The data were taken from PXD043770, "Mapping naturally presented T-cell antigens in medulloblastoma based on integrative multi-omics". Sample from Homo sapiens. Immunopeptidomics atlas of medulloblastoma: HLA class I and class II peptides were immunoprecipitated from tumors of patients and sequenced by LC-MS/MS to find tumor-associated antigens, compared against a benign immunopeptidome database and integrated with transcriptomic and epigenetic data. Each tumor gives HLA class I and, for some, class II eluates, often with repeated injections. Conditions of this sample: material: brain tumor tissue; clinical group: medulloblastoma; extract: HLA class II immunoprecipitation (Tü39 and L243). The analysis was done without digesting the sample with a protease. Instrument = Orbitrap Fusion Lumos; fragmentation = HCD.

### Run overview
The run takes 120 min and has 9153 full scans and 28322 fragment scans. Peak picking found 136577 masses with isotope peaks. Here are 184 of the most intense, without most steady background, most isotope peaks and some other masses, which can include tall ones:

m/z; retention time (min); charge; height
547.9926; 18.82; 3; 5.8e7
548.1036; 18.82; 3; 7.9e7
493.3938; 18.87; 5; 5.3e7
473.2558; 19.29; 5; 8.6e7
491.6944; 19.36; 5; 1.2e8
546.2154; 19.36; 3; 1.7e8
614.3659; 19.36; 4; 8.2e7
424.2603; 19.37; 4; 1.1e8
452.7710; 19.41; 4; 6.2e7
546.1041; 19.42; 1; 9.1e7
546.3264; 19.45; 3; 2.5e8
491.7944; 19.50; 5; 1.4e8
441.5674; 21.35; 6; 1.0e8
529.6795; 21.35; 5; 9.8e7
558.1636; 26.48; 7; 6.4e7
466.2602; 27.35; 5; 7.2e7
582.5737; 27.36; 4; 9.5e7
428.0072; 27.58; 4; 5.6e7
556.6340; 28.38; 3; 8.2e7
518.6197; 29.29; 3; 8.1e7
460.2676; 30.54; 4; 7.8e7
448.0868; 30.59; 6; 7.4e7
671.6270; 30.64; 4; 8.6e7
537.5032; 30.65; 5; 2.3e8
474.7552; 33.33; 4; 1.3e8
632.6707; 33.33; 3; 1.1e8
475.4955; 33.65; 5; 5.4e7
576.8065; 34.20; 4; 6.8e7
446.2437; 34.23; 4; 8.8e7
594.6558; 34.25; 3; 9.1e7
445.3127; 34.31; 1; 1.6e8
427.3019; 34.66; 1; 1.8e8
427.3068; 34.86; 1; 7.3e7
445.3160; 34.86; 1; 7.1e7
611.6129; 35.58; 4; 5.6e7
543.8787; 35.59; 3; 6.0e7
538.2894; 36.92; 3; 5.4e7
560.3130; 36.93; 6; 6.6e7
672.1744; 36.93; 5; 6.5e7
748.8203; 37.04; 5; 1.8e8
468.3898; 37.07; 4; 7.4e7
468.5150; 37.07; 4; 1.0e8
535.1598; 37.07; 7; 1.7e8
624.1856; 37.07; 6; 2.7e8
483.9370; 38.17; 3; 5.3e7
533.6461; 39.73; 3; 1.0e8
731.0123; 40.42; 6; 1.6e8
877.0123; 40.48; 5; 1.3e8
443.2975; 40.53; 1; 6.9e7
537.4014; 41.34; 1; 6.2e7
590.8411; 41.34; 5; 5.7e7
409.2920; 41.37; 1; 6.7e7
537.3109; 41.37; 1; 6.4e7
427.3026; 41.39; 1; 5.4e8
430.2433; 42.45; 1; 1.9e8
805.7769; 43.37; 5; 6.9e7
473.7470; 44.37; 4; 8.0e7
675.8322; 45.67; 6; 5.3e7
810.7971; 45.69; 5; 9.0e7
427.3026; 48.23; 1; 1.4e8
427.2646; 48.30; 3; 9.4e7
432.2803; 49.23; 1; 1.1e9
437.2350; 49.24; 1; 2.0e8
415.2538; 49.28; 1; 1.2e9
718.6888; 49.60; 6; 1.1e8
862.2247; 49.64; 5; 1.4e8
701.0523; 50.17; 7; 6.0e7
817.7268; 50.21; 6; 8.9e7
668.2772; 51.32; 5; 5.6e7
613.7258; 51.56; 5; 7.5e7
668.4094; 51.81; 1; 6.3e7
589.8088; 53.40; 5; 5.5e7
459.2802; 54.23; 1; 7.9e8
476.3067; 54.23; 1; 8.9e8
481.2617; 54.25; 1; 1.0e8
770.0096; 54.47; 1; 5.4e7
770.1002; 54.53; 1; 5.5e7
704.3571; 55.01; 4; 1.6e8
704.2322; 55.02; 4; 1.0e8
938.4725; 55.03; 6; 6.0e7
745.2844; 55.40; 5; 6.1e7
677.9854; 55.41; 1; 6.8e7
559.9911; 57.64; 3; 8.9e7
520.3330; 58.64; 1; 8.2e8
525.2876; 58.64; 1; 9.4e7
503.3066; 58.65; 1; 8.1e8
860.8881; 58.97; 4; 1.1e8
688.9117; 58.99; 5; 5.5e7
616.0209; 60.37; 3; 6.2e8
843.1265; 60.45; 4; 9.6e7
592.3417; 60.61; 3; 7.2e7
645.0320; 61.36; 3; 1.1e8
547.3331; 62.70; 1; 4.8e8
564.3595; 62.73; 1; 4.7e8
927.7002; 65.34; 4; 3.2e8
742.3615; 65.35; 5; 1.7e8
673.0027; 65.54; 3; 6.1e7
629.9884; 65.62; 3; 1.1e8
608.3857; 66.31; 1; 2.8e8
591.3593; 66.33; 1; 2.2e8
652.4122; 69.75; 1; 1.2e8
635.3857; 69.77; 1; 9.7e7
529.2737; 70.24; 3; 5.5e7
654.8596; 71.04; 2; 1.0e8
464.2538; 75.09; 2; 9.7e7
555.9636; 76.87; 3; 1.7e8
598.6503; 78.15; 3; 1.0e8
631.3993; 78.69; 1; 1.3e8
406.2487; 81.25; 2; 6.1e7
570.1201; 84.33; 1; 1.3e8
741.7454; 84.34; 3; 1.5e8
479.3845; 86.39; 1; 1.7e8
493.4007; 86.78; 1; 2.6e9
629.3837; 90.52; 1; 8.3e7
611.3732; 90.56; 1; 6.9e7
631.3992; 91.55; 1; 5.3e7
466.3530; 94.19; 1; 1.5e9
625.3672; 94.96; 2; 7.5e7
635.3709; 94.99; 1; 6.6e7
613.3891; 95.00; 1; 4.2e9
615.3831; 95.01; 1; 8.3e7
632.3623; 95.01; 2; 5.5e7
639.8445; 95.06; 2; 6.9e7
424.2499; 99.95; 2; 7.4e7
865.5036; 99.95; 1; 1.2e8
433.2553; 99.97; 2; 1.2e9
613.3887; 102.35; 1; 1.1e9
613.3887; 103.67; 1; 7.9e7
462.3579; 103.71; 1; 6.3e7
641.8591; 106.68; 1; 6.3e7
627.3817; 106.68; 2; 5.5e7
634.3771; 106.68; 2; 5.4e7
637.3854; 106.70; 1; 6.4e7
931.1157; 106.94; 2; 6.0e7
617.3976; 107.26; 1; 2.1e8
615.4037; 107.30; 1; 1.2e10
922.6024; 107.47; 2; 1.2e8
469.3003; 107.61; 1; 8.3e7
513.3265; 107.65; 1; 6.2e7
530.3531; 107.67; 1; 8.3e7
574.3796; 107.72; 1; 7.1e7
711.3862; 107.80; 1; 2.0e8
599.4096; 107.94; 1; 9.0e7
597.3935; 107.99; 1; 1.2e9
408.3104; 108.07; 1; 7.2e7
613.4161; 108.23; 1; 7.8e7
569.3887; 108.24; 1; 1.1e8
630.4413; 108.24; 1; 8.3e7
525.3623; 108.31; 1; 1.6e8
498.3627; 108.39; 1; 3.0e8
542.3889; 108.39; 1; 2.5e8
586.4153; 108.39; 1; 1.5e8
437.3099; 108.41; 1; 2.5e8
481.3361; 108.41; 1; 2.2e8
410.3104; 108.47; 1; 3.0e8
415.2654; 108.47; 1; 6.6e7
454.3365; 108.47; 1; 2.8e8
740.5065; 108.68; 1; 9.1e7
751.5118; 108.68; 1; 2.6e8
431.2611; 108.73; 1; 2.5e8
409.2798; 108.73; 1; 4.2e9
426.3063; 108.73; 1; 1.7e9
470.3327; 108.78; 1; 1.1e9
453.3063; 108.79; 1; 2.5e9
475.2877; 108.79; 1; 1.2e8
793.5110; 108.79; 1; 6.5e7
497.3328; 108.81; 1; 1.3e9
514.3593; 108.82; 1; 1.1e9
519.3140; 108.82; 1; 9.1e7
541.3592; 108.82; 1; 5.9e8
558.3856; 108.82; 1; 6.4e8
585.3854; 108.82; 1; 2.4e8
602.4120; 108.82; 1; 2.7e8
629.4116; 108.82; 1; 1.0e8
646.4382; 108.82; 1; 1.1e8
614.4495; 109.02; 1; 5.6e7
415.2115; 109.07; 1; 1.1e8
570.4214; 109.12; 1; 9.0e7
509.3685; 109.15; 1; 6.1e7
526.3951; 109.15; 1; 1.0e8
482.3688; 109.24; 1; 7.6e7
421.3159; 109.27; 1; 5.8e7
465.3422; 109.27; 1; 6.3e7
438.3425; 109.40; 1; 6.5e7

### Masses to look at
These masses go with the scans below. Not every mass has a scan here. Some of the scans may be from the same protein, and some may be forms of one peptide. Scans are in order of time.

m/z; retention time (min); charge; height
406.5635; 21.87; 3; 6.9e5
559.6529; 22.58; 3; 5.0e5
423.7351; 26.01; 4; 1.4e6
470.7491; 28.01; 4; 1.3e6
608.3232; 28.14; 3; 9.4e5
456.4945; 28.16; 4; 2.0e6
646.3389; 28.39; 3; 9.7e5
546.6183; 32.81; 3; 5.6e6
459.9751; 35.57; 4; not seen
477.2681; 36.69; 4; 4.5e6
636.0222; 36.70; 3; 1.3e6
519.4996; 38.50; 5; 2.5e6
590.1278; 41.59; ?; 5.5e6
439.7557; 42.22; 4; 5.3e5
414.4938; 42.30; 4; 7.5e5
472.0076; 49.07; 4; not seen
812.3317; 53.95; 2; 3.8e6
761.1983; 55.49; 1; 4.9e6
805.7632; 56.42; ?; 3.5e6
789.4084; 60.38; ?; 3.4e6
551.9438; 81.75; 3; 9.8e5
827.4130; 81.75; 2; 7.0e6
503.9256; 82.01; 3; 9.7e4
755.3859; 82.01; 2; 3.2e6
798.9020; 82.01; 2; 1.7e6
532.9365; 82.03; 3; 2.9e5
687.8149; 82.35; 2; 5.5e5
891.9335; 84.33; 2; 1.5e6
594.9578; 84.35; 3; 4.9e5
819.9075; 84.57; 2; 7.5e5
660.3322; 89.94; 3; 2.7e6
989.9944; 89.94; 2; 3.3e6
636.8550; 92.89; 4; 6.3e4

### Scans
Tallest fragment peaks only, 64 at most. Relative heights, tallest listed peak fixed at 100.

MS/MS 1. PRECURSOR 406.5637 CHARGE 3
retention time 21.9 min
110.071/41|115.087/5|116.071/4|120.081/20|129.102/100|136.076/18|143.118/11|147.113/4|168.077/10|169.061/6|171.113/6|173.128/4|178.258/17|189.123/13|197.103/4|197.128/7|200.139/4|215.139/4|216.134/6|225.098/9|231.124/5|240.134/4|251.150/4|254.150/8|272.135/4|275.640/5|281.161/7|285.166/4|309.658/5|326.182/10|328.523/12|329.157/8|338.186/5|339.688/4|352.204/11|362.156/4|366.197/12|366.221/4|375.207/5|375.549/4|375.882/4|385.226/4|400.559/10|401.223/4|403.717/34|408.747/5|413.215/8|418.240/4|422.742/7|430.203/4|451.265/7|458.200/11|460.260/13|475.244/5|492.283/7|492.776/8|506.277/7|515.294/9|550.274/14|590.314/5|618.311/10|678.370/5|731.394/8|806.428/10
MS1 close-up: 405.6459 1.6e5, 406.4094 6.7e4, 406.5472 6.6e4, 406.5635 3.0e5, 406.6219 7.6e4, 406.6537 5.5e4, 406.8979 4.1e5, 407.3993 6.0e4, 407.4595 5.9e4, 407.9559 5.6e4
What it could be: {"QGIIGAKHSHLG": "confident, 99%"}
Source protein: Stomatin (STOM, P27105)
Marked peaks: 110.071 (imm(H)), 168.077 (b2-H2O), 169.061 (b2-NH3), 171.113 (y2-H2O), 189.123 (y2), 275.640 (y5 2+), 281.161 (b3-H2O), 326.182 (y3), 339.688 (y6 2+), 362.156 (internal-HSH), 366.197 (y7-H2O 2+), 375.207 (y7 2+), 400.559 (parent-H2O 3+), 403.717 (y8 2+), 413.215 (y4), 451.265 (b5-H2O), 460.260 (y9 2+), 475.244 (internal-HSHL), 506.277 (b10-H2O 2+), 550.274 (y5), 678.370 (y6), 731.394 (y7-H2O), 806.428 (y8)

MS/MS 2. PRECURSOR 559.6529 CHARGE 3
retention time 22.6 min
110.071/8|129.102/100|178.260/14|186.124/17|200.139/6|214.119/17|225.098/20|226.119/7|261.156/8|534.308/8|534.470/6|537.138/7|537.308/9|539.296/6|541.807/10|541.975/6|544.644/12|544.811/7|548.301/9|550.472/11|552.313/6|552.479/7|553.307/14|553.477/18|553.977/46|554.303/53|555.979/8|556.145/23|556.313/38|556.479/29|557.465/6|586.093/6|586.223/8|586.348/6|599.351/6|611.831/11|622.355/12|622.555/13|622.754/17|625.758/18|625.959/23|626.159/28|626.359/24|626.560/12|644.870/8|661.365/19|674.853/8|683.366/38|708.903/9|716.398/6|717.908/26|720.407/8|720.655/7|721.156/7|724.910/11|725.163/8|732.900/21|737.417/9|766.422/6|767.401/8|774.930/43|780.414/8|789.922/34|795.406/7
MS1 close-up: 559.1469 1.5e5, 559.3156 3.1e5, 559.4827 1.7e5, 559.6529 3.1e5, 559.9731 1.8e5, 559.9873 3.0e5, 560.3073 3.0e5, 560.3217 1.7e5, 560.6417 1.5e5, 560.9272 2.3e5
What it could be: {"KNIVTPRTPPPSQGKG": "confident, 99%"}
Source protein: Myelin basic protein (MBP, P02686)
Marked peaks: 186.124 (y2-H2O), 226.119 (b2-NH3), 261.156 (y3), 553.977 (parent-NH3 3+), 611.831 (y12 2+), 644.870 (b12 2+), 661.365 (y13 2+), 708.903 (b13 2+), 717.908 (y14 2+), 737.417 (b14 2+), 766.422 (y15-NH3 2+), 767.401 (y8), 774.930 (y15 2+)

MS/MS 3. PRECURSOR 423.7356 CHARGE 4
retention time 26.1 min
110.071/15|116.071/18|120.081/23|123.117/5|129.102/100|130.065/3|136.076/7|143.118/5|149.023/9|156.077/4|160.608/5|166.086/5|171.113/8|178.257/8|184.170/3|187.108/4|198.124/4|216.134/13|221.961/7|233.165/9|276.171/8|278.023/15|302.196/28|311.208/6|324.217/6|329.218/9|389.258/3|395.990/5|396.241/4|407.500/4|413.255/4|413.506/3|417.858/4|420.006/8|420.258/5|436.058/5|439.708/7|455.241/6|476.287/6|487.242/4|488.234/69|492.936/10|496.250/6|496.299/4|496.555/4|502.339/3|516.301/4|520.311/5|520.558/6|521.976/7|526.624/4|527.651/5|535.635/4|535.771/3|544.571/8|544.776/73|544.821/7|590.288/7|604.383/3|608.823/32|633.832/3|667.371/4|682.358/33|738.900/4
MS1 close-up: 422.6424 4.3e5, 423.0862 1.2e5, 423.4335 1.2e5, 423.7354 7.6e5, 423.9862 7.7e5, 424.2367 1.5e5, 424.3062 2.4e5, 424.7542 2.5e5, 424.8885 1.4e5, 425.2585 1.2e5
What it could be: {"SKIFKLGGRDSRSGSP": "confident, 99%"}
Source protein: Myelin basic protein (MBP, P02686)
Marked peaks: 116.071 (y1), 120.081 (imm(F)), 143.118 (internal-LG-CO), 171.113 (internal-LG), 198.124 (b2-H2O), 216.134 (b2), 276.171 (internal-FK), 311.208 (b3-H2O), 329.218 (b3), 455.241 (y13 3+), 476.287 (b4), 488.234 (y10 2+), 492.936 (y14 3+), 502.339 (internal-IFKL), 535.635 (y15 3+), 535.771 (y11-H2O 2+), 544.776 (y11 2+), 590.288 (y6), 604.383 (b5), 608.823 (y12 2+), 682.358 (y13 2+), 738.900 (y14 2+)

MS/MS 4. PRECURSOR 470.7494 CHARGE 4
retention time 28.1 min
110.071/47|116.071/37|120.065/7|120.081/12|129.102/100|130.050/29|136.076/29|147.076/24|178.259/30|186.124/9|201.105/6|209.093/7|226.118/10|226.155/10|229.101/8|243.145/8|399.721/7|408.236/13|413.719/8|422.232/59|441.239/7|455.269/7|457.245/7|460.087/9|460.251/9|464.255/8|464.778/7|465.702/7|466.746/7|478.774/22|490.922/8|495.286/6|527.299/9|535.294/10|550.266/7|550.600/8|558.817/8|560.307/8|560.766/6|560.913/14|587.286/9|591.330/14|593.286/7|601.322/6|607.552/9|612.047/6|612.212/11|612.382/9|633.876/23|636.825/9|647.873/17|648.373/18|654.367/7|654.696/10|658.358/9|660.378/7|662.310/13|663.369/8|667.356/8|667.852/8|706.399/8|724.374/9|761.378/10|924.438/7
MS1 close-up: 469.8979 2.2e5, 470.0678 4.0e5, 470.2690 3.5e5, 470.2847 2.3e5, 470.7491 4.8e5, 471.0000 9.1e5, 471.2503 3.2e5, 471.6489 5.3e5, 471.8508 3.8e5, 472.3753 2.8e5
What it could be: {"NKHGGVIHIYVDKNSAQ": "confident, 98%"}
Source protein: RNA-binding protein 39 (RBM39, Q14498)
Marked peaks: 110.071 (imm(H)), 130.050 (y1-NH3), 136.076 (imm(Y)), 147.076 (y1), 226.118 (b2-NH3), 243.145 (b2), 413.719 (b8-NH3 2+), 422.232 (b8 2+), 478.774 (b9 2+), 527.299 (internal-IHIY), 560.307 (b10 2+), 601.322 (b11-NH3 2+), 662.310 (y6), 667.356 (b12 2+), 667.852 (b12 2+ iso1), 706.399 (b7), 761.378 (y7), 924.438 (y8)

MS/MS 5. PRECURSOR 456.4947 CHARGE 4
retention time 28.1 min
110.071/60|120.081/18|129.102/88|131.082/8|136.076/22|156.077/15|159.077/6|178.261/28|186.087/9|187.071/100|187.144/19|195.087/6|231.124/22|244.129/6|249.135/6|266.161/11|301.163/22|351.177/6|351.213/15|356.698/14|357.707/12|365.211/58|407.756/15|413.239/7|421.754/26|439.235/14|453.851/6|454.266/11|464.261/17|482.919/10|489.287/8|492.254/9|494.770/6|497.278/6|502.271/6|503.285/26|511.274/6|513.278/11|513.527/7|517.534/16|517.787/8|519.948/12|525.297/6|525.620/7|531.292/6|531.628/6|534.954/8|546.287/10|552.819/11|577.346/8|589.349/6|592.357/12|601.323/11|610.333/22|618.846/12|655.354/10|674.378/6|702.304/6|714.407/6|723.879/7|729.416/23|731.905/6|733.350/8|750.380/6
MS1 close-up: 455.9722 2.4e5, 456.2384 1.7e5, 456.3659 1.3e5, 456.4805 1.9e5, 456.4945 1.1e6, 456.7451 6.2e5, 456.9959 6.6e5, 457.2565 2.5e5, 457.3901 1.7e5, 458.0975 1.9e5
What it could be: {"KHGGVIHIYVDKNSAQG": "confident, 99%"}
Source protein: RNA-binding protein 39 (RBM39, Q14498)
Marked peaks: 110.071 (imm(H)), 131.082 (internal-SA-CO), 136.076 (imm(Y)), 159.077 (internal-SA), 186.087 (y2-H2O), 187.071 (y2-NH3), 195.087 (internal-HG), 244.129 (internal-DK), 249.135 (b2-NH3), 266.161 (b2), 351.177 (internal-HGGV), 356.698 (b7-NH3 2+), 365.211 (b7 2+), 413.239 (b8-NH3 2+), 421.754 (b8 2+), 494.770 (b9-NH3 2+), 503.285 (b9 2+), 552.819 (b10 2+), 592.357 (b6), 601.323 (b11-H2O 2+), 610.333 (b11 2+), 674.378 (b12 2+), 702.304 (y7-NH3), 729.416 (b7)

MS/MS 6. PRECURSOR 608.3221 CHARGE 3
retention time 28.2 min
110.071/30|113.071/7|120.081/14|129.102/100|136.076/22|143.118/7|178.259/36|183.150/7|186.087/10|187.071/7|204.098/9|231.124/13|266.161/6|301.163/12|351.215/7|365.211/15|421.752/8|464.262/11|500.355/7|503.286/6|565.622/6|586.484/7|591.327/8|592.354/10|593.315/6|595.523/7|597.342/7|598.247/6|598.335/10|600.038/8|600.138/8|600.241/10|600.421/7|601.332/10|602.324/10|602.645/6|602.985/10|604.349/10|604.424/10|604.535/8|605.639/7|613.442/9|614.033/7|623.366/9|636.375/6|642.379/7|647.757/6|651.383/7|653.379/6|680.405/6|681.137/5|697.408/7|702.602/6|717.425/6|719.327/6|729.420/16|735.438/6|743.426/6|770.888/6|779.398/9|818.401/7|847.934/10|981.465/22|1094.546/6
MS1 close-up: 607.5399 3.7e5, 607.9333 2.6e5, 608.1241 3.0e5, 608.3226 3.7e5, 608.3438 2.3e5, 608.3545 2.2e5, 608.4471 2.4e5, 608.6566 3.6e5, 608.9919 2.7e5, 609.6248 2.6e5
The same neutral mass as scan 5, at another charge and at about the same time. Recurring here: scan 5's b2, b6, b7, b7 2+, b8 2+ and b9 2+.
What it could be: {"KHGGVIHIYVDKNSAQG": "confident, 99%"}
Source protein: RNA-binding protein 39 (RBM39, Q14498)
Marked peaks: 110.071 (imm(H)), 136.076 (imm(Y)), 186.087 (y2-H2O), 187.071 (y2-NH3), 204.098 (y2), 266.161 (b2), 365.211 (b7 2+), 421.752 (b8 2+), 503.286 (b9 2+), 565.622 (y16 3+), 592.354 (b6), 601.332 (b11-H2O 2+), 602.324 (parent-H2O 3+), 602.645 (parent-NH3 3+), 602.985 (parent-NH3 3+ iso1), 719.327 (y7), 729.420 (b7), 770.888 (y15-NH3 2+), 779.398 (y15 2+), 818.401 (y8), 847.934 (y16 2+), 981.465 (y9), 1094.546 (y10)

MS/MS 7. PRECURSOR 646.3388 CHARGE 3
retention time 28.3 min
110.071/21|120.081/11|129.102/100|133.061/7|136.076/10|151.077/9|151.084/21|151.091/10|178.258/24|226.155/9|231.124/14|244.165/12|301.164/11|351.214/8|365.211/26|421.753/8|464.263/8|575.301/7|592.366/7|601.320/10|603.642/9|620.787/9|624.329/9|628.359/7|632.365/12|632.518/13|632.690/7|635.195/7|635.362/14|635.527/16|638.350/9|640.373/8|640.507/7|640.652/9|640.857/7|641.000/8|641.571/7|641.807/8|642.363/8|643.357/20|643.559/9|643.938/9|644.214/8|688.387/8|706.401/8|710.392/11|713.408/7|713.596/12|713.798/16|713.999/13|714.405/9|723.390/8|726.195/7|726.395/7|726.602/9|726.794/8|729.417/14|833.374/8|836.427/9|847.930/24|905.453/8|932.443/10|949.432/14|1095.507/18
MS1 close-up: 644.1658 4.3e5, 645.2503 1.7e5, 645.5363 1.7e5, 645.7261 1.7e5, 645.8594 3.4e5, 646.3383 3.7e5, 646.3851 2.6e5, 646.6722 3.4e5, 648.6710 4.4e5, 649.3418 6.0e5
Compared with scan 5, the neutral mass is about 114.04 Da heavier. The peaks in common include that scan's b7, b7 2+ and b8 2+.
What it could be: {"KHGGVIHIYVDKNSAQGN": "fairly confident, 90%"}
Source protein: RNA-binding protein 39 (RBM39, Q14498)
Marked peaks: 110.071 (imm(H)), 133.061 (y1), 136.076 (imm(Y)), 365.211 (b7 2+), 421.753 (b8 2+), 603.642 (y17 3+), 729.417 (b7), 833.374 (y8), 836.427 (y16 2+), 932.443 (y9), 1095.507 (y10)

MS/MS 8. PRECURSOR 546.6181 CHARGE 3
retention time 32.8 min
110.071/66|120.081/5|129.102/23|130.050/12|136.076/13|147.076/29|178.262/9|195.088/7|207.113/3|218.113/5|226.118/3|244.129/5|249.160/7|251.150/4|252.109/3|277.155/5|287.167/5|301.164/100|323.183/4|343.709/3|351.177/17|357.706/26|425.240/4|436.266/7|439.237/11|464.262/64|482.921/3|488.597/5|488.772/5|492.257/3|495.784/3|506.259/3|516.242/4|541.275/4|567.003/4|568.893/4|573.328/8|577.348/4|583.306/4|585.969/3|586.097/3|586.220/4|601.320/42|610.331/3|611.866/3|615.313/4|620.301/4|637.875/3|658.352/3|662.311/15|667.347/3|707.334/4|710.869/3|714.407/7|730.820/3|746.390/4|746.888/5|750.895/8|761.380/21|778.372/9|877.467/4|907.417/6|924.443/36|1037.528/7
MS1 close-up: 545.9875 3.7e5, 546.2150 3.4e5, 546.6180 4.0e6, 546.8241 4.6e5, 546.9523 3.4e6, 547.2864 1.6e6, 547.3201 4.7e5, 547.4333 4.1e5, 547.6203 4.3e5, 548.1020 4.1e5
Compared with scan 4, the neutral mass is about 242.14 Da lighter. Shared peaks include scan 4's y1, y6, y7 and y8. Moved by the same mass, divided by the ion's charge: that scan's b7 to 464.262 (b5 here), b8 2+ to 301.164 (b6 2+ here), b9 2+ to 357.706 (b7 2+ here), b10 2+ to 439.237 (b8 2+ here).
What it could be: {"HGGVIHIYVDKNSAQ": "confident, 99%"}
Source protein: RNA-binding protein 39 (RBM39, Q14498)
Marked peaks: 110.071 (imm(H)), 130.050 (y1-NH3), 136.076 (imm(Y)), 147.076 (y1), 195.088 (b2), 218.113 (y2), 244.129 (internal-DK), 249.160 (internal-IY-CO), 251.150 (internal-IH), 252.109 (b3), 277.155 (internal-IY), 301.164 (b6 2+), 323.183 (a4), 351.177 (b4), 357.706 (b7 2+), 436.266 (a5), 439.237 (b8 2+), 464.262 (b5), 488.772 (b9 2+), 506.259 (internal-YVDK), 573.328 (a6), 583.306 (b6-H2O), 601.320 (b6), 610.331 (b11 2+), 658.352 (b12-H2O 2+), 662.311 (y6), 710.869 (b13 2+), 714.407 (b7), 746.390 (b14 2+), 746.888 (b14 2+ iso1), 750.895 (y14 2+), 761.380 (y7), 877.467 (b8), 907.417 (y8-NH3), 924.443 (y8), 1037.528 (y9)

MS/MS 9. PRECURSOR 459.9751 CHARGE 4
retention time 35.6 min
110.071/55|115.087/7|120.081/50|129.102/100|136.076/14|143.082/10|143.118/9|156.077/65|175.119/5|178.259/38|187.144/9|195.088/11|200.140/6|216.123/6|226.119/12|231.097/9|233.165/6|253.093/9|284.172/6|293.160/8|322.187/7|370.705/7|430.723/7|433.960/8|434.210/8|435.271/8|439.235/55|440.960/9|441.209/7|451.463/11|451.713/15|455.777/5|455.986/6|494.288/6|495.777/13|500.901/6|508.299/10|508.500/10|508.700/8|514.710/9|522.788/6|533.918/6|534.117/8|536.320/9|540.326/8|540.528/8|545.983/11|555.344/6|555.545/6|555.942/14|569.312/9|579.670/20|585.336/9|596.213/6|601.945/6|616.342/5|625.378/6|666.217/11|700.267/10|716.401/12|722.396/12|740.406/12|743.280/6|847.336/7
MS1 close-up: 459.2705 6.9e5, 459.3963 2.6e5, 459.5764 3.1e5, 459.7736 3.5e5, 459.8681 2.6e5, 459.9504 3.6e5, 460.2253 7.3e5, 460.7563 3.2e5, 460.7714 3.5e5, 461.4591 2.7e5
What it could be: {"NGHEFDFIHDVNKKH": "confident, 99%"}
Source protein: Lactadherin (MFGE8, Q08431)
Marked peaks: 110.071 (imm(H)), 120.081 (imm(F)), 156.077 (y1), 284.172 (y2), 293.160 (y7 3+), 370.705 (y6 2+), 430.723 (y7-NH3 2+), 439.235 (y7 2+), 495.777 (y8 2+), 508.299 (y4-H2O), 555.942 (y13 3+), 569.312 (y9 2+), 625.378 (y5), 700.267 (b6), 722.396 (y6-H2O), 740.406 (y6), 847.336 (b7)

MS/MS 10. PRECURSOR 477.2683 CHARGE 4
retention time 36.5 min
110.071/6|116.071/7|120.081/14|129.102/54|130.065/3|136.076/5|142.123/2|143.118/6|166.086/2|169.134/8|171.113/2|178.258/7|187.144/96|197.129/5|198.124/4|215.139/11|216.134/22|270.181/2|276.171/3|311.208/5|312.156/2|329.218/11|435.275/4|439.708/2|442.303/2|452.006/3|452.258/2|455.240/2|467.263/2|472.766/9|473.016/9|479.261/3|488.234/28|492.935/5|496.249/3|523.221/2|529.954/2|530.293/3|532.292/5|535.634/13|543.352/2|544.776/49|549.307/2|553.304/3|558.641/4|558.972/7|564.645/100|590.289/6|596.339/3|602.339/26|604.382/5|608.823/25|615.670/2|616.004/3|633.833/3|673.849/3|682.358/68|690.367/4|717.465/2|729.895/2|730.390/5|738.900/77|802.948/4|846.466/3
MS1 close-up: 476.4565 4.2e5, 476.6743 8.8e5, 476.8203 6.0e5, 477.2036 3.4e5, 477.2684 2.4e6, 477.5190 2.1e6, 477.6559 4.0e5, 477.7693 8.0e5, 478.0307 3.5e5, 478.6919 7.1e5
Relative to scan 3, this peptide measures about 214.13 Da heavier. Recurring here: that scan's y10 2+, y11 2+, y12 2+, y13 2+, y13 3+, y14 2+, y14 3+ and y15 3+. Moved by the same mass: scan 3's b3 to 543.352 (b5 here).
What it could be: {"TLSKIFKLGGRDSRSGSP": "confident, 99%"}
Source protein: Myelin basic protein (MBP, P02686)
Marked peaks: 116.071 (y1), 120.081 (imm(F)), 143.118 (internal-LG-CO), 171.113 (internal-LG), 187.144 (a2), 197.129 (b2-H2O), 198.124 (internal-SK-H2O), 215.139 (b2), 216.134 (internal-SK), 276.171 (internal-FK), 311.208 (b8 3+), 329.218 (internal-LSK), 442.303 (internal-LSKI), 452.006 (y17 4+), 452.258 (y17 4+ iso1), 455.240 (y13 3+), 472.766 (parent-H2O 4+), 473.016 (parent-NH3 4+), 488.234 (y10 2+), 492.935 (y14 3+), 535.634 (y15 3+), 543.352 (b5), 544.776 (y11 2+), 564.645 (y16 3+), 590.289 (y6), 602.339 (y17 3+), 608.823 (y12 2+), 673.849 (y13-NH3 2+), 682.358 (y13 2+), 729.895 (y14-H2O 2+), 730.390 (y14-NH3 2+), 738.900 (y14 2+), 802.948 (y15 2+), 846.466 (y16 2+)

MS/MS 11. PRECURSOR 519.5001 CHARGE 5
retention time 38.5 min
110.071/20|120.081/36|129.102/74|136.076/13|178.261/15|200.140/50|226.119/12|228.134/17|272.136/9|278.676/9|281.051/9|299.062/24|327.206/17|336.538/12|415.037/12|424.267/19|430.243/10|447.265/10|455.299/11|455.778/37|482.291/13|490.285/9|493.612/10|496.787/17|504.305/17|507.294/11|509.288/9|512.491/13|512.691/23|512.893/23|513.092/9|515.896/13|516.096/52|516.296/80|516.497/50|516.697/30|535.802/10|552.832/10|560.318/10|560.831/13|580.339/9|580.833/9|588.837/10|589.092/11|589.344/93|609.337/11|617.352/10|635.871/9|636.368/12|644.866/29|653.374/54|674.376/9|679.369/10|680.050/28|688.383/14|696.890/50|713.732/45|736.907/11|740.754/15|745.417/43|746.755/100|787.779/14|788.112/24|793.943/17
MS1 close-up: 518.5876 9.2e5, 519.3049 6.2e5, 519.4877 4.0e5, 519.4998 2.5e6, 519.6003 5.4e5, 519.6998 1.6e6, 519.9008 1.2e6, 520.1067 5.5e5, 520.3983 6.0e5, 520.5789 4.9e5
What it could be: {"KNIVTPRTPPPSQGKGRGLSLSRF": "confident, 99%"}
Source protein: Myelin basic protein (MBP, P02686)
Marked peaks: 120.081 (imm(F)), 200.140 (internal-NI-CO), 226.119 (b2-NH3), 228.134 (internal-NI), 278.676 (b5 2+), 327.206 (b6 2+), 336.538 (b9 3+), 447.265 (b8-NH3 2+), 455.299 (b4), 455.778 (b8 2+), 496.787 (y9 2+), 504.305 (b9 2+), 515.896 (parent-H2O 5+), 516.096 (parent-NH3 5+), 516.296 (parent-NH3 5+ iso1), 516.497 (parent-NH3 5+ iso2), 516.697 (parent-NH3 5+ iso3), 552.832 (b10 2+), 560.831 (y10 2+), 580.339 (y11-H2O 2+), 580.833 (y11-NH3 2+), 589.344 (y11 2+), 609.337 (y5), 635.871 (b12-H2O 2+), 636.368 (b6-NH3), 644.866 (b12 2+), 653.374 (y12 2+), 680.050 (y19 3+), 688.383 (y13-NH3 2+), 696.890 (y13 2+), 713.732 (y20 3+), 736.907 (y14-NH3 2+), 745.417 (y14 2+), 746.755 (y21 3+), 793.943 (y15 2+)

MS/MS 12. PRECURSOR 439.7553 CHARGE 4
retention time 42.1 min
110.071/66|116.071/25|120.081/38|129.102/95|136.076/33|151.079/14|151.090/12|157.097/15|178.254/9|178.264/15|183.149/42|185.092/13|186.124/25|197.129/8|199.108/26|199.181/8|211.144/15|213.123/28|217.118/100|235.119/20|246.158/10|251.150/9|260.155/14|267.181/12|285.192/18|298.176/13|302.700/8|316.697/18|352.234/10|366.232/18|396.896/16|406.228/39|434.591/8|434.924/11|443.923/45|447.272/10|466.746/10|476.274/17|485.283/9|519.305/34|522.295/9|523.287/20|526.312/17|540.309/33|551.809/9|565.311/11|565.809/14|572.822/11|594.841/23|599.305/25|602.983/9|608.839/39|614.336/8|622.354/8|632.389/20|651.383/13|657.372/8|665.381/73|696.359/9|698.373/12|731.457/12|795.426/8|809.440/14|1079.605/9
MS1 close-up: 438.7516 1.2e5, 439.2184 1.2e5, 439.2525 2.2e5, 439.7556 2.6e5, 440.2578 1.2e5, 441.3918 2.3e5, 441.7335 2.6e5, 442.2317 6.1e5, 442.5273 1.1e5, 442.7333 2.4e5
What it could be: {"GKVPHIVPNHHLPLPT": "confident, 98%"}
Source protein: Probable carboxypeptidase X1 (CPXM1, Q96SM3)
Marked peaks: 110.071 (imm(H)), 183.149 (internal-LP-CO), 186.124 (b2), 197.129 (internal-VP), 199.108 (y2-H2O), 211.144 (internal-LP), 217.118 (y2), 235.119 (internal-PH), 251.150 (b5-H2O 2+), 260.155 (b5 2+), 267.181 (b3-H2O), 285.192 (b3), 316.697 (b6 2+), 366.232 (b7 2+), 406.228 (b11 3+), 443.923 (b12 3+), 447.272 (internal-VPHI), 476.274 (b13 3+), 519.305 (b5), 540.309 (b10 2+), 599.305 (internal-PNHHL), 608.839 (b11 2+), 632.389 (b6), 665.381 (b12 2+), 696.359 (internal-PNHHLP), 731.457 (b7), 1079.605 (b10)

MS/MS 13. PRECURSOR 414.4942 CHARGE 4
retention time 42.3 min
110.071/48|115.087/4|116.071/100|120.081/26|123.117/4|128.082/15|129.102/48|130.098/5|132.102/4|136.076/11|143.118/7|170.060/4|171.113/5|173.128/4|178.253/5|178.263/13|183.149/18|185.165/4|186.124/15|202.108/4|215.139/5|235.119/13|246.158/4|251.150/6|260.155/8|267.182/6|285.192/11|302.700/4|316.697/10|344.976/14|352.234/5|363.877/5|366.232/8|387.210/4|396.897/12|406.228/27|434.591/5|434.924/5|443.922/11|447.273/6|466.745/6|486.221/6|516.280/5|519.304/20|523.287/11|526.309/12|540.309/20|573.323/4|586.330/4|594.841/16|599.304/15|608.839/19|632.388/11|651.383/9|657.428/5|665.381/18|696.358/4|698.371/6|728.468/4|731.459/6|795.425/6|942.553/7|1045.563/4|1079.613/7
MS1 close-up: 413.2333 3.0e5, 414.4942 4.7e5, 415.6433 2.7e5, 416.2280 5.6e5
Relative to scan 12, this peptide measures about 101.04 Da lighter. Recurring here: scan 12's b7, b7 2+, b10, b10 2+, b11 2+, b11 3+, b12 2+ and b12 3+. Moved by the same mass: scan 12's y2 to 116.071 (y1 here).
What it could be: {"GKVPHIVPNHHLPLP": "confident, 99%"}
Source protein: Probable carboxypeptidase X1 (CPXM1, Q96SM3)
Marked peaks: 110.071 (imm(H)), 116.071 (y1), 186.124 (b2), 235.119 (internal-PH), 251.150 (b5-H2O 2+), 260.155 (b5 2+), 267.182 (b3-H2O), 285.192 (b3), 316.697 (b6 2+), 366.232 (b7 2+), 406.228 (b11 3+), 443.922 (b12 3+), 447.273 (internal-VPHI), 486.221 (internal-PNHH), 519.304 (b5), 540.309 (b10 2+), 599.304 (internal-PNHHL), 608.839 (b11 2+), 632.388 (b6), 665.381 (b12 2+), 696.358 (internal-PNHHLP), 731.459 (b7), 942.553 (b9), 1079.613 (b10)

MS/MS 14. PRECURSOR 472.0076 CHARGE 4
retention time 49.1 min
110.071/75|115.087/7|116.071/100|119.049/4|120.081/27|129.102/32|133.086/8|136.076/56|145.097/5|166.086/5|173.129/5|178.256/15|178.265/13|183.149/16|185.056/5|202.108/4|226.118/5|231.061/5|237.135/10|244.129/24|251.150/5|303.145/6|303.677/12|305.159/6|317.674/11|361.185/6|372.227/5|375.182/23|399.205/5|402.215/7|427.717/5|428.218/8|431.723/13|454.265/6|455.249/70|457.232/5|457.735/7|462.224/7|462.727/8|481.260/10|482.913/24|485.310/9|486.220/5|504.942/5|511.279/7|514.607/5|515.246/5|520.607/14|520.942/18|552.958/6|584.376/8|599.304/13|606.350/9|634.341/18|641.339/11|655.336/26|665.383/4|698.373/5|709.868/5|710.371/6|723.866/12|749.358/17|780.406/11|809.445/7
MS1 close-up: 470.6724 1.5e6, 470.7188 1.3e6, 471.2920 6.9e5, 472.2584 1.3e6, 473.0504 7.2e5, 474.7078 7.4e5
Relative to scan 13, this peptide measures about 230.05 Da heavier. The peaks in common include scan 13's y1. Shifted by that mass, divided by the ion's charge: scan 13's b3 to 515.246 (b5 here), b5 to 749.358 (b7 here), b5 2+ to 375.182 (b7 2+ here), b6 2+ to 431.723 (b8 2+ here), b7 2+ to 481.260 (b9 2+ here).
What it could be: {"DDGKVPHIVPNHHLPLP": "confident, 99%"}
Source protein: Probable carboxypeptidase X1 (CPXM1, Q96SM3)
Marked peaks: 110.071 (imm(H)), 116.071 (y1), 231.061 (b2), 375.182 (b7 2+), 431.723 (b8 2+), 481.260 (b9 2+), 482.913 (b13 3+), 486.220 (internal-PNHH), 515.246 (b5), 520.607 (b14 3+), 520.942 (b14 3+ iso1), 552.958 (b15 3+), 599.304 (internal-PNHHL), 655.336 (b12 2+), 723.866 (b13 2+), 749.358 (b7), 780.406 (b14 2+)

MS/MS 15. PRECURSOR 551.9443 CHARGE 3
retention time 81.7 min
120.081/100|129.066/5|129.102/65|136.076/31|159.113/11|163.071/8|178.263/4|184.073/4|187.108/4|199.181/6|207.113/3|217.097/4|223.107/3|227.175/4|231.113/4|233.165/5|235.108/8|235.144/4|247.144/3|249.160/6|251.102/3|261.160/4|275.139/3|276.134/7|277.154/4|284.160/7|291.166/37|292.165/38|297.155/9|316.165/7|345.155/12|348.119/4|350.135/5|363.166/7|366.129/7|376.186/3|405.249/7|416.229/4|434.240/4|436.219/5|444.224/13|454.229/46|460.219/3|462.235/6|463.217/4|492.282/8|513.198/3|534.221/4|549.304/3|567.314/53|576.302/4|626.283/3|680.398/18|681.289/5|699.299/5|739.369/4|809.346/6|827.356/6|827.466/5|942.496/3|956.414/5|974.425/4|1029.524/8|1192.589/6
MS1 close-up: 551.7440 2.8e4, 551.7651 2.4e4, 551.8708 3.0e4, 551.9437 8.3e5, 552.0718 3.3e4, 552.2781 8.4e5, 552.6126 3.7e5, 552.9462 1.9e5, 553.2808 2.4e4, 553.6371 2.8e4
What it could be: {"GAFSVYSDFLLYKSG": "confident, 99%"}
Source protein: Cathepsin B (CTSB, P07858)
Marked peaks: 120.081 (imm(F)), 129.066 (b2), 136.076 (imm(Y)), 159.113 (internal-SV-CO), 163.071 (y2), 187.108 (internal-SV), 199.181 (internal-LL-CO), 207.113 (internal-FS-CO), 217.097 (internal-FS-H2O), 223.107 (internal-YS-CO), 227.175 (internal-LL), 233.165 (internal-FL-CO), 235.108 (internal-FS), 249.160 (internal-LY-CO), 251.102 (internal-YS), 261.160 (internal-FL), 276.134 (b3), 277.154 (internal-LY), 284.160 (y5 2+), 291.166 (y3), 292.165 (internal-YK), 345.155 (b4-H2O), 348.119 (internal-YSD-H2O), 350.135 (internal-SDF), 363.166 (b4), 366.129 (internal-YSD), 376.186 (internal-DFL), 405.249 (internal-LYK), 434.240 (a5), 436.219 (y4-H2O), 444.224 (b5-H2O), 454.229 (y4), 462.235 (b5), 463.217 (internal-SDFL), 492.282 (internal-LYKS), 513.198 (internal-YSDF), 549.304 (y5-H2O), 567.314 (y5), 680.398 (y6), 809.346 (b8-H2O), 827.356 (b8), 827.466 (y7), 942.496 (y8), 956.414 (b9-H2O), 974.425 (b9), 1029.524 (y9), 1192.589 (y10)

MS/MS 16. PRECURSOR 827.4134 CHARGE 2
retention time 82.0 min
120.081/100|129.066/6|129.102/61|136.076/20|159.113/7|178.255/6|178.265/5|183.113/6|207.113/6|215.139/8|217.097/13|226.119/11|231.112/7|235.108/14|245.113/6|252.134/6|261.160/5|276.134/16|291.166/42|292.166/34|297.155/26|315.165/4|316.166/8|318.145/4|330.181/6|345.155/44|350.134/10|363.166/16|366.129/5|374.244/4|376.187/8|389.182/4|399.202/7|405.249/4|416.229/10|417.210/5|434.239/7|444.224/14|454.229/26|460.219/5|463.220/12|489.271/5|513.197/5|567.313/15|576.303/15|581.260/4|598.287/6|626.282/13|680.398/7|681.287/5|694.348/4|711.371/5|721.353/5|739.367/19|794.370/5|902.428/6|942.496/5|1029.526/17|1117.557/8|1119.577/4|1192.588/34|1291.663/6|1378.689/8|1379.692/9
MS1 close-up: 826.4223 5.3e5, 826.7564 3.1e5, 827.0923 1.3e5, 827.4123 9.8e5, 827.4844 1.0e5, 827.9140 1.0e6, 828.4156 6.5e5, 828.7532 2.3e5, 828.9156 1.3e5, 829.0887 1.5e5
Same neutral mass as scan 15, in a different charge state and at about the same time. Shared peaks include scan 15's b4, y3, y4, y5, y6, y8, y9 and y10.
What it could be: {"GAFSVYSDFLLYKSG": "confident, 99%"}
Source protein: Cathepsin B (CTSB, P07858)
Marked peaks: 120.081 (imm(F)), 129.066 (b2), 136.076 (imm(Y)), 207.113 (internal-FS-CO), 217.097 (internal-FS-H2O), 235.108 (internal-FS), 261.160 (internal-FL), 276.134 (b3), 291.166 (y3), 292.166 (internal-YK), 345.155 (b4-H2O), 350.134 (internal-SDF), 363.166 (b4), 366.129 (internal-YSD), 374.244 (internal-FLL), 376.187 (internal-DFL), 405.249 (internal-LYK), 444.224 (b5-H2O), 454.229 (y4), 463.220 (internal-SDFL), 489.271 (internal-DFLL), 513.197 (internal-YSDF), 567.313 (y5), 680.398 (y6), 942.496 (y8), 1029.526 (y9), 1192.588 (y10), 1291.663 (y11), 1378.689 (y12), 1379.692 (y12 iso1)

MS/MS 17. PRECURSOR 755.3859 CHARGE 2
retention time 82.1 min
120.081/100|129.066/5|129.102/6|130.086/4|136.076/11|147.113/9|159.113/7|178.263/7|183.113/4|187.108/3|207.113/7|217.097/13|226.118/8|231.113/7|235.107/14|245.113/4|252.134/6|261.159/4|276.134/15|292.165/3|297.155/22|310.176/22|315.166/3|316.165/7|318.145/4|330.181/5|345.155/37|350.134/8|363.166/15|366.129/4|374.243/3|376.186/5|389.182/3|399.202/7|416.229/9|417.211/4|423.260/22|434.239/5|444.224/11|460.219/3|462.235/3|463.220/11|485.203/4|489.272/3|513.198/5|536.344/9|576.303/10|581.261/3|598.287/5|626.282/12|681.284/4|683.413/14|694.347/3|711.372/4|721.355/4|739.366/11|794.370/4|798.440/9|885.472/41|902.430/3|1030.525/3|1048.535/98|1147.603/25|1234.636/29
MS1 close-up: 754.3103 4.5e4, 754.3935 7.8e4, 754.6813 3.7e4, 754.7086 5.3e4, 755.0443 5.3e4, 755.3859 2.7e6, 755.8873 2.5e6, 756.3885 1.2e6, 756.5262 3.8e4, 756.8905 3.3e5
Against scan 15, this peptide measures about 144.05 Da lighter. Shared peaks include scan 15's b2, b3, b4 and b5. Moved by the same mass: that scan's y3 to 147.113 (y1 here), y4 to 310.176 (y2 here), y5 to 423.260 (y3 here), y6 to 536.344 (y4 here), y7 to 683.413 (y5 here).
What it could be: {"GAFSVYSDFLLYK": "confident, 99%"}
Source protein: Cathepsin B (CTSB, P07858)
Marked peaks: 120.081 (imm(F)), 129.066 (b2), 129.102 (y1-H2O), 130.086 (y1-NH3), 136.076 (imm(Y)), 147.113 (y1), 159.113 (internal-SV-CO), 187.108 (internal-SV), 207.113 (internal-FS-CO), 217.097 (internal-FS-H2O), 235.107 (internal-FS), 261.159 (internal-FL), 276.134 (b3), 292.165 (y2-H2O), 310.176 (y2), 345.155 (b4-H2O), 350.134 (internal-SDF), 363.166 (b4), 366.129 (internal-YSD), 374.243 (internal-FLL), 376.186 (internal-DFL), 423.260 (y3), 434.239 (y7-H2O 2+), 444.224 (b5-H2O), 462.235 (b5), 463.220 (internal-SDFL), 489.272 (internal-DFLL), 513.198 (internal-YSDF), 536.344 (y4), 683.413 (y5), 798.440 (y6), 885.472 (y7), 1030.525 (y8-H2O), 1048.535 (y8), 1147.603 (y9), 1234.636 (y10)

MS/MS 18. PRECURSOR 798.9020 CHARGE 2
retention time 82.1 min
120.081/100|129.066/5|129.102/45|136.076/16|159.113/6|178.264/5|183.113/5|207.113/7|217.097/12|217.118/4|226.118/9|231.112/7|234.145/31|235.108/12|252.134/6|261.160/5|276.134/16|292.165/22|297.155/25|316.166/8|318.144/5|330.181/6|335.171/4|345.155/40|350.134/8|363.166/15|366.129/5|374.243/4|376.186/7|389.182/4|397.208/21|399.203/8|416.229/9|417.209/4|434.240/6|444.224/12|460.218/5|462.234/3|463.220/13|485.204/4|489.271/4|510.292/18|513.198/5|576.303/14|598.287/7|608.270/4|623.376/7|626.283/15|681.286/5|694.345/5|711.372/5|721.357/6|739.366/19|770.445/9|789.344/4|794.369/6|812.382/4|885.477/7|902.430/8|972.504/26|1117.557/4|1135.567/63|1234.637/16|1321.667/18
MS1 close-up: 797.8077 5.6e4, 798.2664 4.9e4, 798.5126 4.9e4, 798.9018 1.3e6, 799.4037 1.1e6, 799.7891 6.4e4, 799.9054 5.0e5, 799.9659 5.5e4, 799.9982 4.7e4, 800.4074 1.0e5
Compared with scan 15, the neutral mass is about 57.02 Da lighter. Shared peaks include that scan's b2, b3, b4 and b5. Moved by the same mass: scan 15's y3 to 234.145 (y2 here), y4 to 397.208 (y3 here), y5 to 510.292 (y4 here), y6 to 623.376 (y5 here), y7 to 770.445 (y6 here).
What it could be: {"GAFSVYSDFLLYKS": "confident, 99%"}
Source protein: Cathepsin B (CTSB, P07858)
Marked peaks: 120.081 (imm(F)), 129.066 (b2), 136.076 (imm(Y)), 207.113 (internal-FS-CO), 217.097 (internal-FS-H2O), 217.118 (y2-NH3), 234.145 (y2), 235.108 (internal-FS), 261.160 (internal-FL), 276.134 (b3), 292.165 (internal-YK), 335.171 (a4), 345.155 (b4-H2O), 350.134 (internal-SDF), 363.166 (b4), 366.129 (internal-YSD), 374.243 (internal-FLL), 376.186 (internal-DFL), 397.208 (y3), 434.240 (a5), 444.224 (b5-H2O), 462.234 (b5), 463.220 (internal-SDFL), 489.271 (internal-DFLL), 510.292 (y4), 513.198 (internal-YSDF), 623.376 (y5), 770.445 (y6), 885.477 (y7), 972.504 (y8), 1117.557 (y9-H2O), 1135.567 (y9), 1234.637 (y10), 1321.667 (y11)

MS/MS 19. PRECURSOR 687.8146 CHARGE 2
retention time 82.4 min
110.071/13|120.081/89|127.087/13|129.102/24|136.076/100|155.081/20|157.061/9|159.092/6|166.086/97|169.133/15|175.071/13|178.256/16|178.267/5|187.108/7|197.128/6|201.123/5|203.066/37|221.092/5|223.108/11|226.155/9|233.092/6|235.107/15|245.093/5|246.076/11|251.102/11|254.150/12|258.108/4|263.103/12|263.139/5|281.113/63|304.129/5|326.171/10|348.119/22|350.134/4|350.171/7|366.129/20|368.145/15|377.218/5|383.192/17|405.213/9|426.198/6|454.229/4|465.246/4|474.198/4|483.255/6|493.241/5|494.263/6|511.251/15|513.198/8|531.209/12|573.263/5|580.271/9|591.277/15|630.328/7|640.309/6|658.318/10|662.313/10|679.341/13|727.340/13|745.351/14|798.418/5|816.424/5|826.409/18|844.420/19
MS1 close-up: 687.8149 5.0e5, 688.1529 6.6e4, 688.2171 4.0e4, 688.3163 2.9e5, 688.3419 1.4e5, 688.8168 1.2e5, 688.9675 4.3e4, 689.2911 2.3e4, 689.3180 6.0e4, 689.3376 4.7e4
What it could be: {"GPVEGAFSVYSDF": "confident, 99%"}
Source protein: Cathepsin B (CTSB, P07858)
Marked peaks: 120.081 (imm(F)), 127.087 (a2), 136.076 (imm(Y)), 155.081 (b2), 166.086 (y1), 169.133 (internal-PV-CO), 175.071 (internal-SD-CO), 187.108 (internal-SV), 197.128 (internal-PV), 203.066 (internal-SD), 223.108 (internal-YS-CO), 226.155 (a3), 233.092 (internal-YS-H2O), 235.107 (internal-FS), 251.102 (internal-YS), 254.150 (b3), 258.108 (internal-EGA), 263.103 (y2-H2O), 263.139 (internal-VY), 281.113 (y2), 326.171 (internal-PVE), 348.119 (internal-YSD-H2O), 350.134 (y3-H2O), 350.171 (internal-SVY), 366.129 (internal-YSD), 368.145 (y3), 383.192 (b4), 405.213 (internal-AFSV), 454.229 (internal-PVEGA), 483.255 (a6), 493.241 (b6-H2O), 511.251 (b6), 513.198 (y4-H2O), 531.209 (y4), 630.328 (a7), 640.309 (b7-H2O), 658.318 (b7), 727.340 (b8-H2O), 745.351 (b8), 816.424 (a9), 826.409 (b9-H2O), 844.420 (b9)

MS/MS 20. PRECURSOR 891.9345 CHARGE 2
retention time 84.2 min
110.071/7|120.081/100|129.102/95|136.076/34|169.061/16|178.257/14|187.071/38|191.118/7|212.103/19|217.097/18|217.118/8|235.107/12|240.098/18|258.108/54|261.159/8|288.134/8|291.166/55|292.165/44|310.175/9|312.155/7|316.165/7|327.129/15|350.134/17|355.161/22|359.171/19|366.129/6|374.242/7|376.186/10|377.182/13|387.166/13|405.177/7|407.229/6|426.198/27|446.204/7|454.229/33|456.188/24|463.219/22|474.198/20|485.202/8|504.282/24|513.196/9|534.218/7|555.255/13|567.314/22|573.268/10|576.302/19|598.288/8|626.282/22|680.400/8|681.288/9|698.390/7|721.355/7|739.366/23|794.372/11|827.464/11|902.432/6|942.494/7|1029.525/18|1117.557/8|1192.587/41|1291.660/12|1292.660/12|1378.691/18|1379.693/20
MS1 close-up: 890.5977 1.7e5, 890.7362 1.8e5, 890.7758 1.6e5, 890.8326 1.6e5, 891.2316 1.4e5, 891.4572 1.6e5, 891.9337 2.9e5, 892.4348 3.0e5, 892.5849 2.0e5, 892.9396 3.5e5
Relative to scan 16, this peptide measures about 129.04 Da heavier. The peaks in common include scan 16's y4, y5, y6, y8, y9, y10, y11 and y12. Moved by the same mass: scan 16's b2 to 258.108 (b3 here), b3 to 405.177 (b4 here).
What it could be: {"EGAFSVYSDFLLYKSG": "confident, 99%"}
Source protein: Cathepsin B (CTSB, P07858)
Marked peaks: 120.081 (imm(F)), 136.076 (imm(Y)), 169.061 (b2-H2O), 187.071 (b2), 217.097 (internal-FS-H2O), 235.107 (internal-FS), 240.098 (b3-H2O), 258.108 (b3), 261.159 (internal-FL), 291.166 (y3), 292.165 (internal-YK), 350.134 (internal-SDF), 366.129 (internal-YSD), 374.242 (internal-FLL), 376.186 (internal-DFL), 377.182 (a4), 387.166 (b4-H2O), 405.177 (b4), 454.229 (y4), 463.219 (internal-SDFL), 474.198 (b5-H2O), 513.196 (internal-YSDF), 567.314 (y5), 573.268 (b6-H2O), 680.400 (y6), 827.464 (y7), 942.494 (y8), 1029.525 (y9), 1192.587 (y10), 1291.660 (y11), 1292.660 (y11 iso1), 1378.691 (y12), 1379.693 (y12 iso1)

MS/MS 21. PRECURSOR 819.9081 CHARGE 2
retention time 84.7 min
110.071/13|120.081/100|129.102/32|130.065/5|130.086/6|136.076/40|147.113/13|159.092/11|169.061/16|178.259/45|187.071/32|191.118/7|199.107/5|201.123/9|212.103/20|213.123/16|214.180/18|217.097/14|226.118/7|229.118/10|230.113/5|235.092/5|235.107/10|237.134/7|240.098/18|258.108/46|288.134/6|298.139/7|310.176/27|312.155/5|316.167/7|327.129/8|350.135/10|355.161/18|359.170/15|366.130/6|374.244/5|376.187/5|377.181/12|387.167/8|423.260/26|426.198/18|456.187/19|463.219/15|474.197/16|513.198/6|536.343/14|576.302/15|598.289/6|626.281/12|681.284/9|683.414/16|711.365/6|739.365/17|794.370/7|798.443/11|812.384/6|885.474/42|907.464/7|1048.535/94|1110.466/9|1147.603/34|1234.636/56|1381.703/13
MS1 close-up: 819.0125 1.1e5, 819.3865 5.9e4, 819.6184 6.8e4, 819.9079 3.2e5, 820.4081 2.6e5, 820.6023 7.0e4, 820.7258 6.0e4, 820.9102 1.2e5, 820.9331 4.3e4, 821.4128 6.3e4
Compared with scan 17, this peptide measures about 129.04 Da heavier. Recurring here: scan 17's y3, y4, y5, y6, y7, y8, y9 and y10. Moved by the same mass: that scan's b2 to 258.108 (b3 here).
What it could be: {"EGAFSVYSDFLLYK": "confident, 99%"}
Source protein: Cathepsin B (CTSB, P07858)
Marked peaks: 120.081 (imm(F)), 129.102 (y1-H2O), 130.086 (y1-NH3), 136.076 (imm(Y)), 147.113 (y1), 169.061 (b2-H2O), 187.071 (b2), 217.097 (internal-FS-H2O), 230.113 (a3), 235.107 (internal-FS), 240.098 (b3-H2O), 258.108 (b3), 310.176 (y2), 350.135 (internal-SDF), 366.130 (internal-YSD), 374.244 (internal-FLL), 376.187 (internal-DFL), 387.167 (b4-H2O), 423.260 (y3), 463.219 (internal-SDFL), 474.197 (b5-H2O), 513.198 (internal-YSDF), 536.343 (y4), 683.414 (y5), 798.443 (y6), 885.474 (y7), 1048.535 (y8), 1147.603 (y9), 1234.636 (y10), 1381.703 (y11)

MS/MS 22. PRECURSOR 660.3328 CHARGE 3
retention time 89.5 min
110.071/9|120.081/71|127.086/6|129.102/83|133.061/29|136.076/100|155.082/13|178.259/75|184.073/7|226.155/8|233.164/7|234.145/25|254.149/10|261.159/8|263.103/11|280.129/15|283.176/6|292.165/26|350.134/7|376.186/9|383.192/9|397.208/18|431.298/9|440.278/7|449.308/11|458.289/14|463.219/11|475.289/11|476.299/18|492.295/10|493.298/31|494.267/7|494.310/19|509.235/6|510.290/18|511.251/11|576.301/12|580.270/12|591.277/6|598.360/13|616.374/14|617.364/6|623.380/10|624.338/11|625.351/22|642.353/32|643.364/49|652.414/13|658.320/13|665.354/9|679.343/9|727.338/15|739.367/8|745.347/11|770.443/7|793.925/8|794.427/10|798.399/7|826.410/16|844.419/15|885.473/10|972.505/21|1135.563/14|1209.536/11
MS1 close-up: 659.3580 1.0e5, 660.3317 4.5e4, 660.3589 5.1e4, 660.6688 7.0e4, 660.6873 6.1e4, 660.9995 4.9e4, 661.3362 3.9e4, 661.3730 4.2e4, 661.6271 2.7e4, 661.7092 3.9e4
Relative to scan 18, this peptide measures about 382.19 Da heavier. Recurring here: that scan's y2, y3, y4, y5, y6, y7, y8 and y9. Shifted by that mass: that scan's b2 to 511.251 (b6 here), b3 to 658.320 (b7 here), b4 to 745.347 (b8 here), b5 to 844.419 (b9 here).
What it could be: {"GPVEGAFSVYSDFLLYKS": "confident, 99%"}
Source protein: Cathepsin B (CTSB, P07858)
Marked peaks: 120.081 (imm(F)), 127.086 (a2), 136.076 (imm(Y)), 155.082 (b2), 226.155 (a3), 234.145 (y2), 254.149 (b3), 350.134 (internal-SDF), 376.186 (internal-DFL), 383.192 (b4), 397.208 (y3), 463.219 (internal-SDFL), 510.290 (y4), 511.251 (b6), 623.380 (y5), 658.320 (b7), 727.338 (b8-H2O), 745.347 (b8), 770.443 (y6), 826.410 (b9-H2O), 844.419 (b9), 885.473 (y7), 972.505 (y8), 1135.563 (y9), 1209.536 (b12)

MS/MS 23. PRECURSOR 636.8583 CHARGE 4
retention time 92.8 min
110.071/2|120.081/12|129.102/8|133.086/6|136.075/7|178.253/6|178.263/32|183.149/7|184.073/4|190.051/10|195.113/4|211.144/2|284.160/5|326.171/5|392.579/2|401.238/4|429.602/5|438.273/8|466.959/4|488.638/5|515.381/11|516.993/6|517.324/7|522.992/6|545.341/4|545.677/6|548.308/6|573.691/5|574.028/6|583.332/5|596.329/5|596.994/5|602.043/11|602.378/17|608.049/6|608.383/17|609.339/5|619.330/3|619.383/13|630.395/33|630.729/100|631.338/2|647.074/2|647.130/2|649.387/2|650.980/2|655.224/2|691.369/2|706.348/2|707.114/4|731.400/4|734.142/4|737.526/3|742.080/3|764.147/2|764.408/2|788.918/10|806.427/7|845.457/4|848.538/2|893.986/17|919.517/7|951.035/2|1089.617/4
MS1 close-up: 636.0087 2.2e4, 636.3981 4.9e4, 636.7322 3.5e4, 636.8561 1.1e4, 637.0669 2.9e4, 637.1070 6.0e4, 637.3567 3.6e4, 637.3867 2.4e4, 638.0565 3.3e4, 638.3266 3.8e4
What it could be: {"STIVFPLPIDMLQGIIGAKHSHLG": "fairly confident, 90%"}
Source protein: Stomatin (STOM, P27105)
Marked peaks: 110.071 (imm(H)), 120.081 (imm(F)), 284.160 (b3-H2O), 401.238 (b4), 548.308 (b5), 596.329 (y17 3+), 609.339 (y12 2+), 731.400 (y14 2+), 788.918 (y15 2+), 806.427 (y8), 845.457 (y16 2+), 893.986 (y17 2+), 919.517 (y9), 1089.617 (y11)

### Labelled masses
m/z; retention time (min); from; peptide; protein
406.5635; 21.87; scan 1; QGIIGAKHSHLG; STOM
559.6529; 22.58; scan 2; KNIVTPRTPPPSQGKG; MBP
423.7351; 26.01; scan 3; SKIFKLGGRDSRSGSP; MBP
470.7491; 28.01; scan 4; NKHGGVIHIYVDKNSAQ; RBM39
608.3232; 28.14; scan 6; KHGGVIHIYVDKNSAQG; RBM39
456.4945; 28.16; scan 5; KHGGVIHIYVDKNSAQG; RBM39
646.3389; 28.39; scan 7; KHGGVIHIYVDKNSAQGN; RBM39
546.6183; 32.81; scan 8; HGGVIHIYVDKNSAQ; RBM39
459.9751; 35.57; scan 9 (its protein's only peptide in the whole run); NGHEFDFIHDVNKKH; MFGE8 (rests on one peptide)
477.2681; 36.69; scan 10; TLSKIFKLGGRDSRSGSP; MBP
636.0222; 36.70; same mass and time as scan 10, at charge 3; TLSKIFKLGGRDSRSGSP; MBP
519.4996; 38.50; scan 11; KNIVTPRTPPPSQGKGRGLSLSRF; MBP
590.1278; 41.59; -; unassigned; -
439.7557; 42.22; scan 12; GKVPHIVPNHHLPLPT; CPXM1
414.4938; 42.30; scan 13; GKVPHIVPNHHLPLP; CPXM1
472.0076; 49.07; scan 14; DDGKVPHIVPNHHLPLP; CPXM1
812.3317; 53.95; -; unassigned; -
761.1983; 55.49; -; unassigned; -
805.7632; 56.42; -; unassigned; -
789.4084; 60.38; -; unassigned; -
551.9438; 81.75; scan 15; GAFSVYSDFLLYKSG; CTSB
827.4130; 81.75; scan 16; GAFSVYSDFLLYKSG; CTSB
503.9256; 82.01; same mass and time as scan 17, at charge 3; GAFSVYSDFLLYK; CTSB
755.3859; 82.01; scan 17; GAFSVYSDFLLYK; CTSB
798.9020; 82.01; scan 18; GAFSVYSDFLLYKS; CTSB
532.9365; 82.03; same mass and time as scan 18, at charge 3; GAFSVYSDFLLYKS; CTSB
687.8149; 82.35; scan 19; GPVEGAFSVYSDF; CTSB
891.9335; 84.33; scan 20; EGAFSVYSDFLLYKSG; CTSB
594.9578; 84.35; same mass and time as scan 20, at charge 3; EGAFSVYSDFLLYKSG; CTSB
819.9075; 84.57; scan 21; EGAFSVYSDFLLYK; CTSB
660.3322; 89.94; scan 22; GPVEGAFSVYSDFLLYKS; CTSB
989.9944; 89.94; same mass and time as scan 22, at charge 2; GPVEGAFSVYSDFLLYKS; CTSB
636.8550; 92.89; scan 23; STIVFPLPIDMLQGIIGAKHSHLG; STOM

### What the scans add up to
- Scans 1 and 23: 2 peptides of Stomatin (STOM, P27105). These scans cover residues 265-288 of its 288 residues.
- Scans 2, 3, 10 and 11: 4 peptides of Myelin basic protein (MBP, P02686). These scans cover residues 225-248 and 283-300 of its 304 residues.
- Scans 4, 5, 6, 7 and 8: 4 peptides of RNA-binding protein 39 (RBM39, Q14498). These scans cover residues 455-473 of its 530 residues.
- Scans 12, 13 and 14: 3 peptides of Probable carboxypeptidase X1 (CPXM1, Q96SM3). These scans cover residues 449-466 of its 734 residues.
- Scans 15, 16, 17, 18, 19, 20, 21 and 22: 7 peptides of Cathepsin B (CTSB, P07858). These scans cover residues 247-265 of its 339 residues.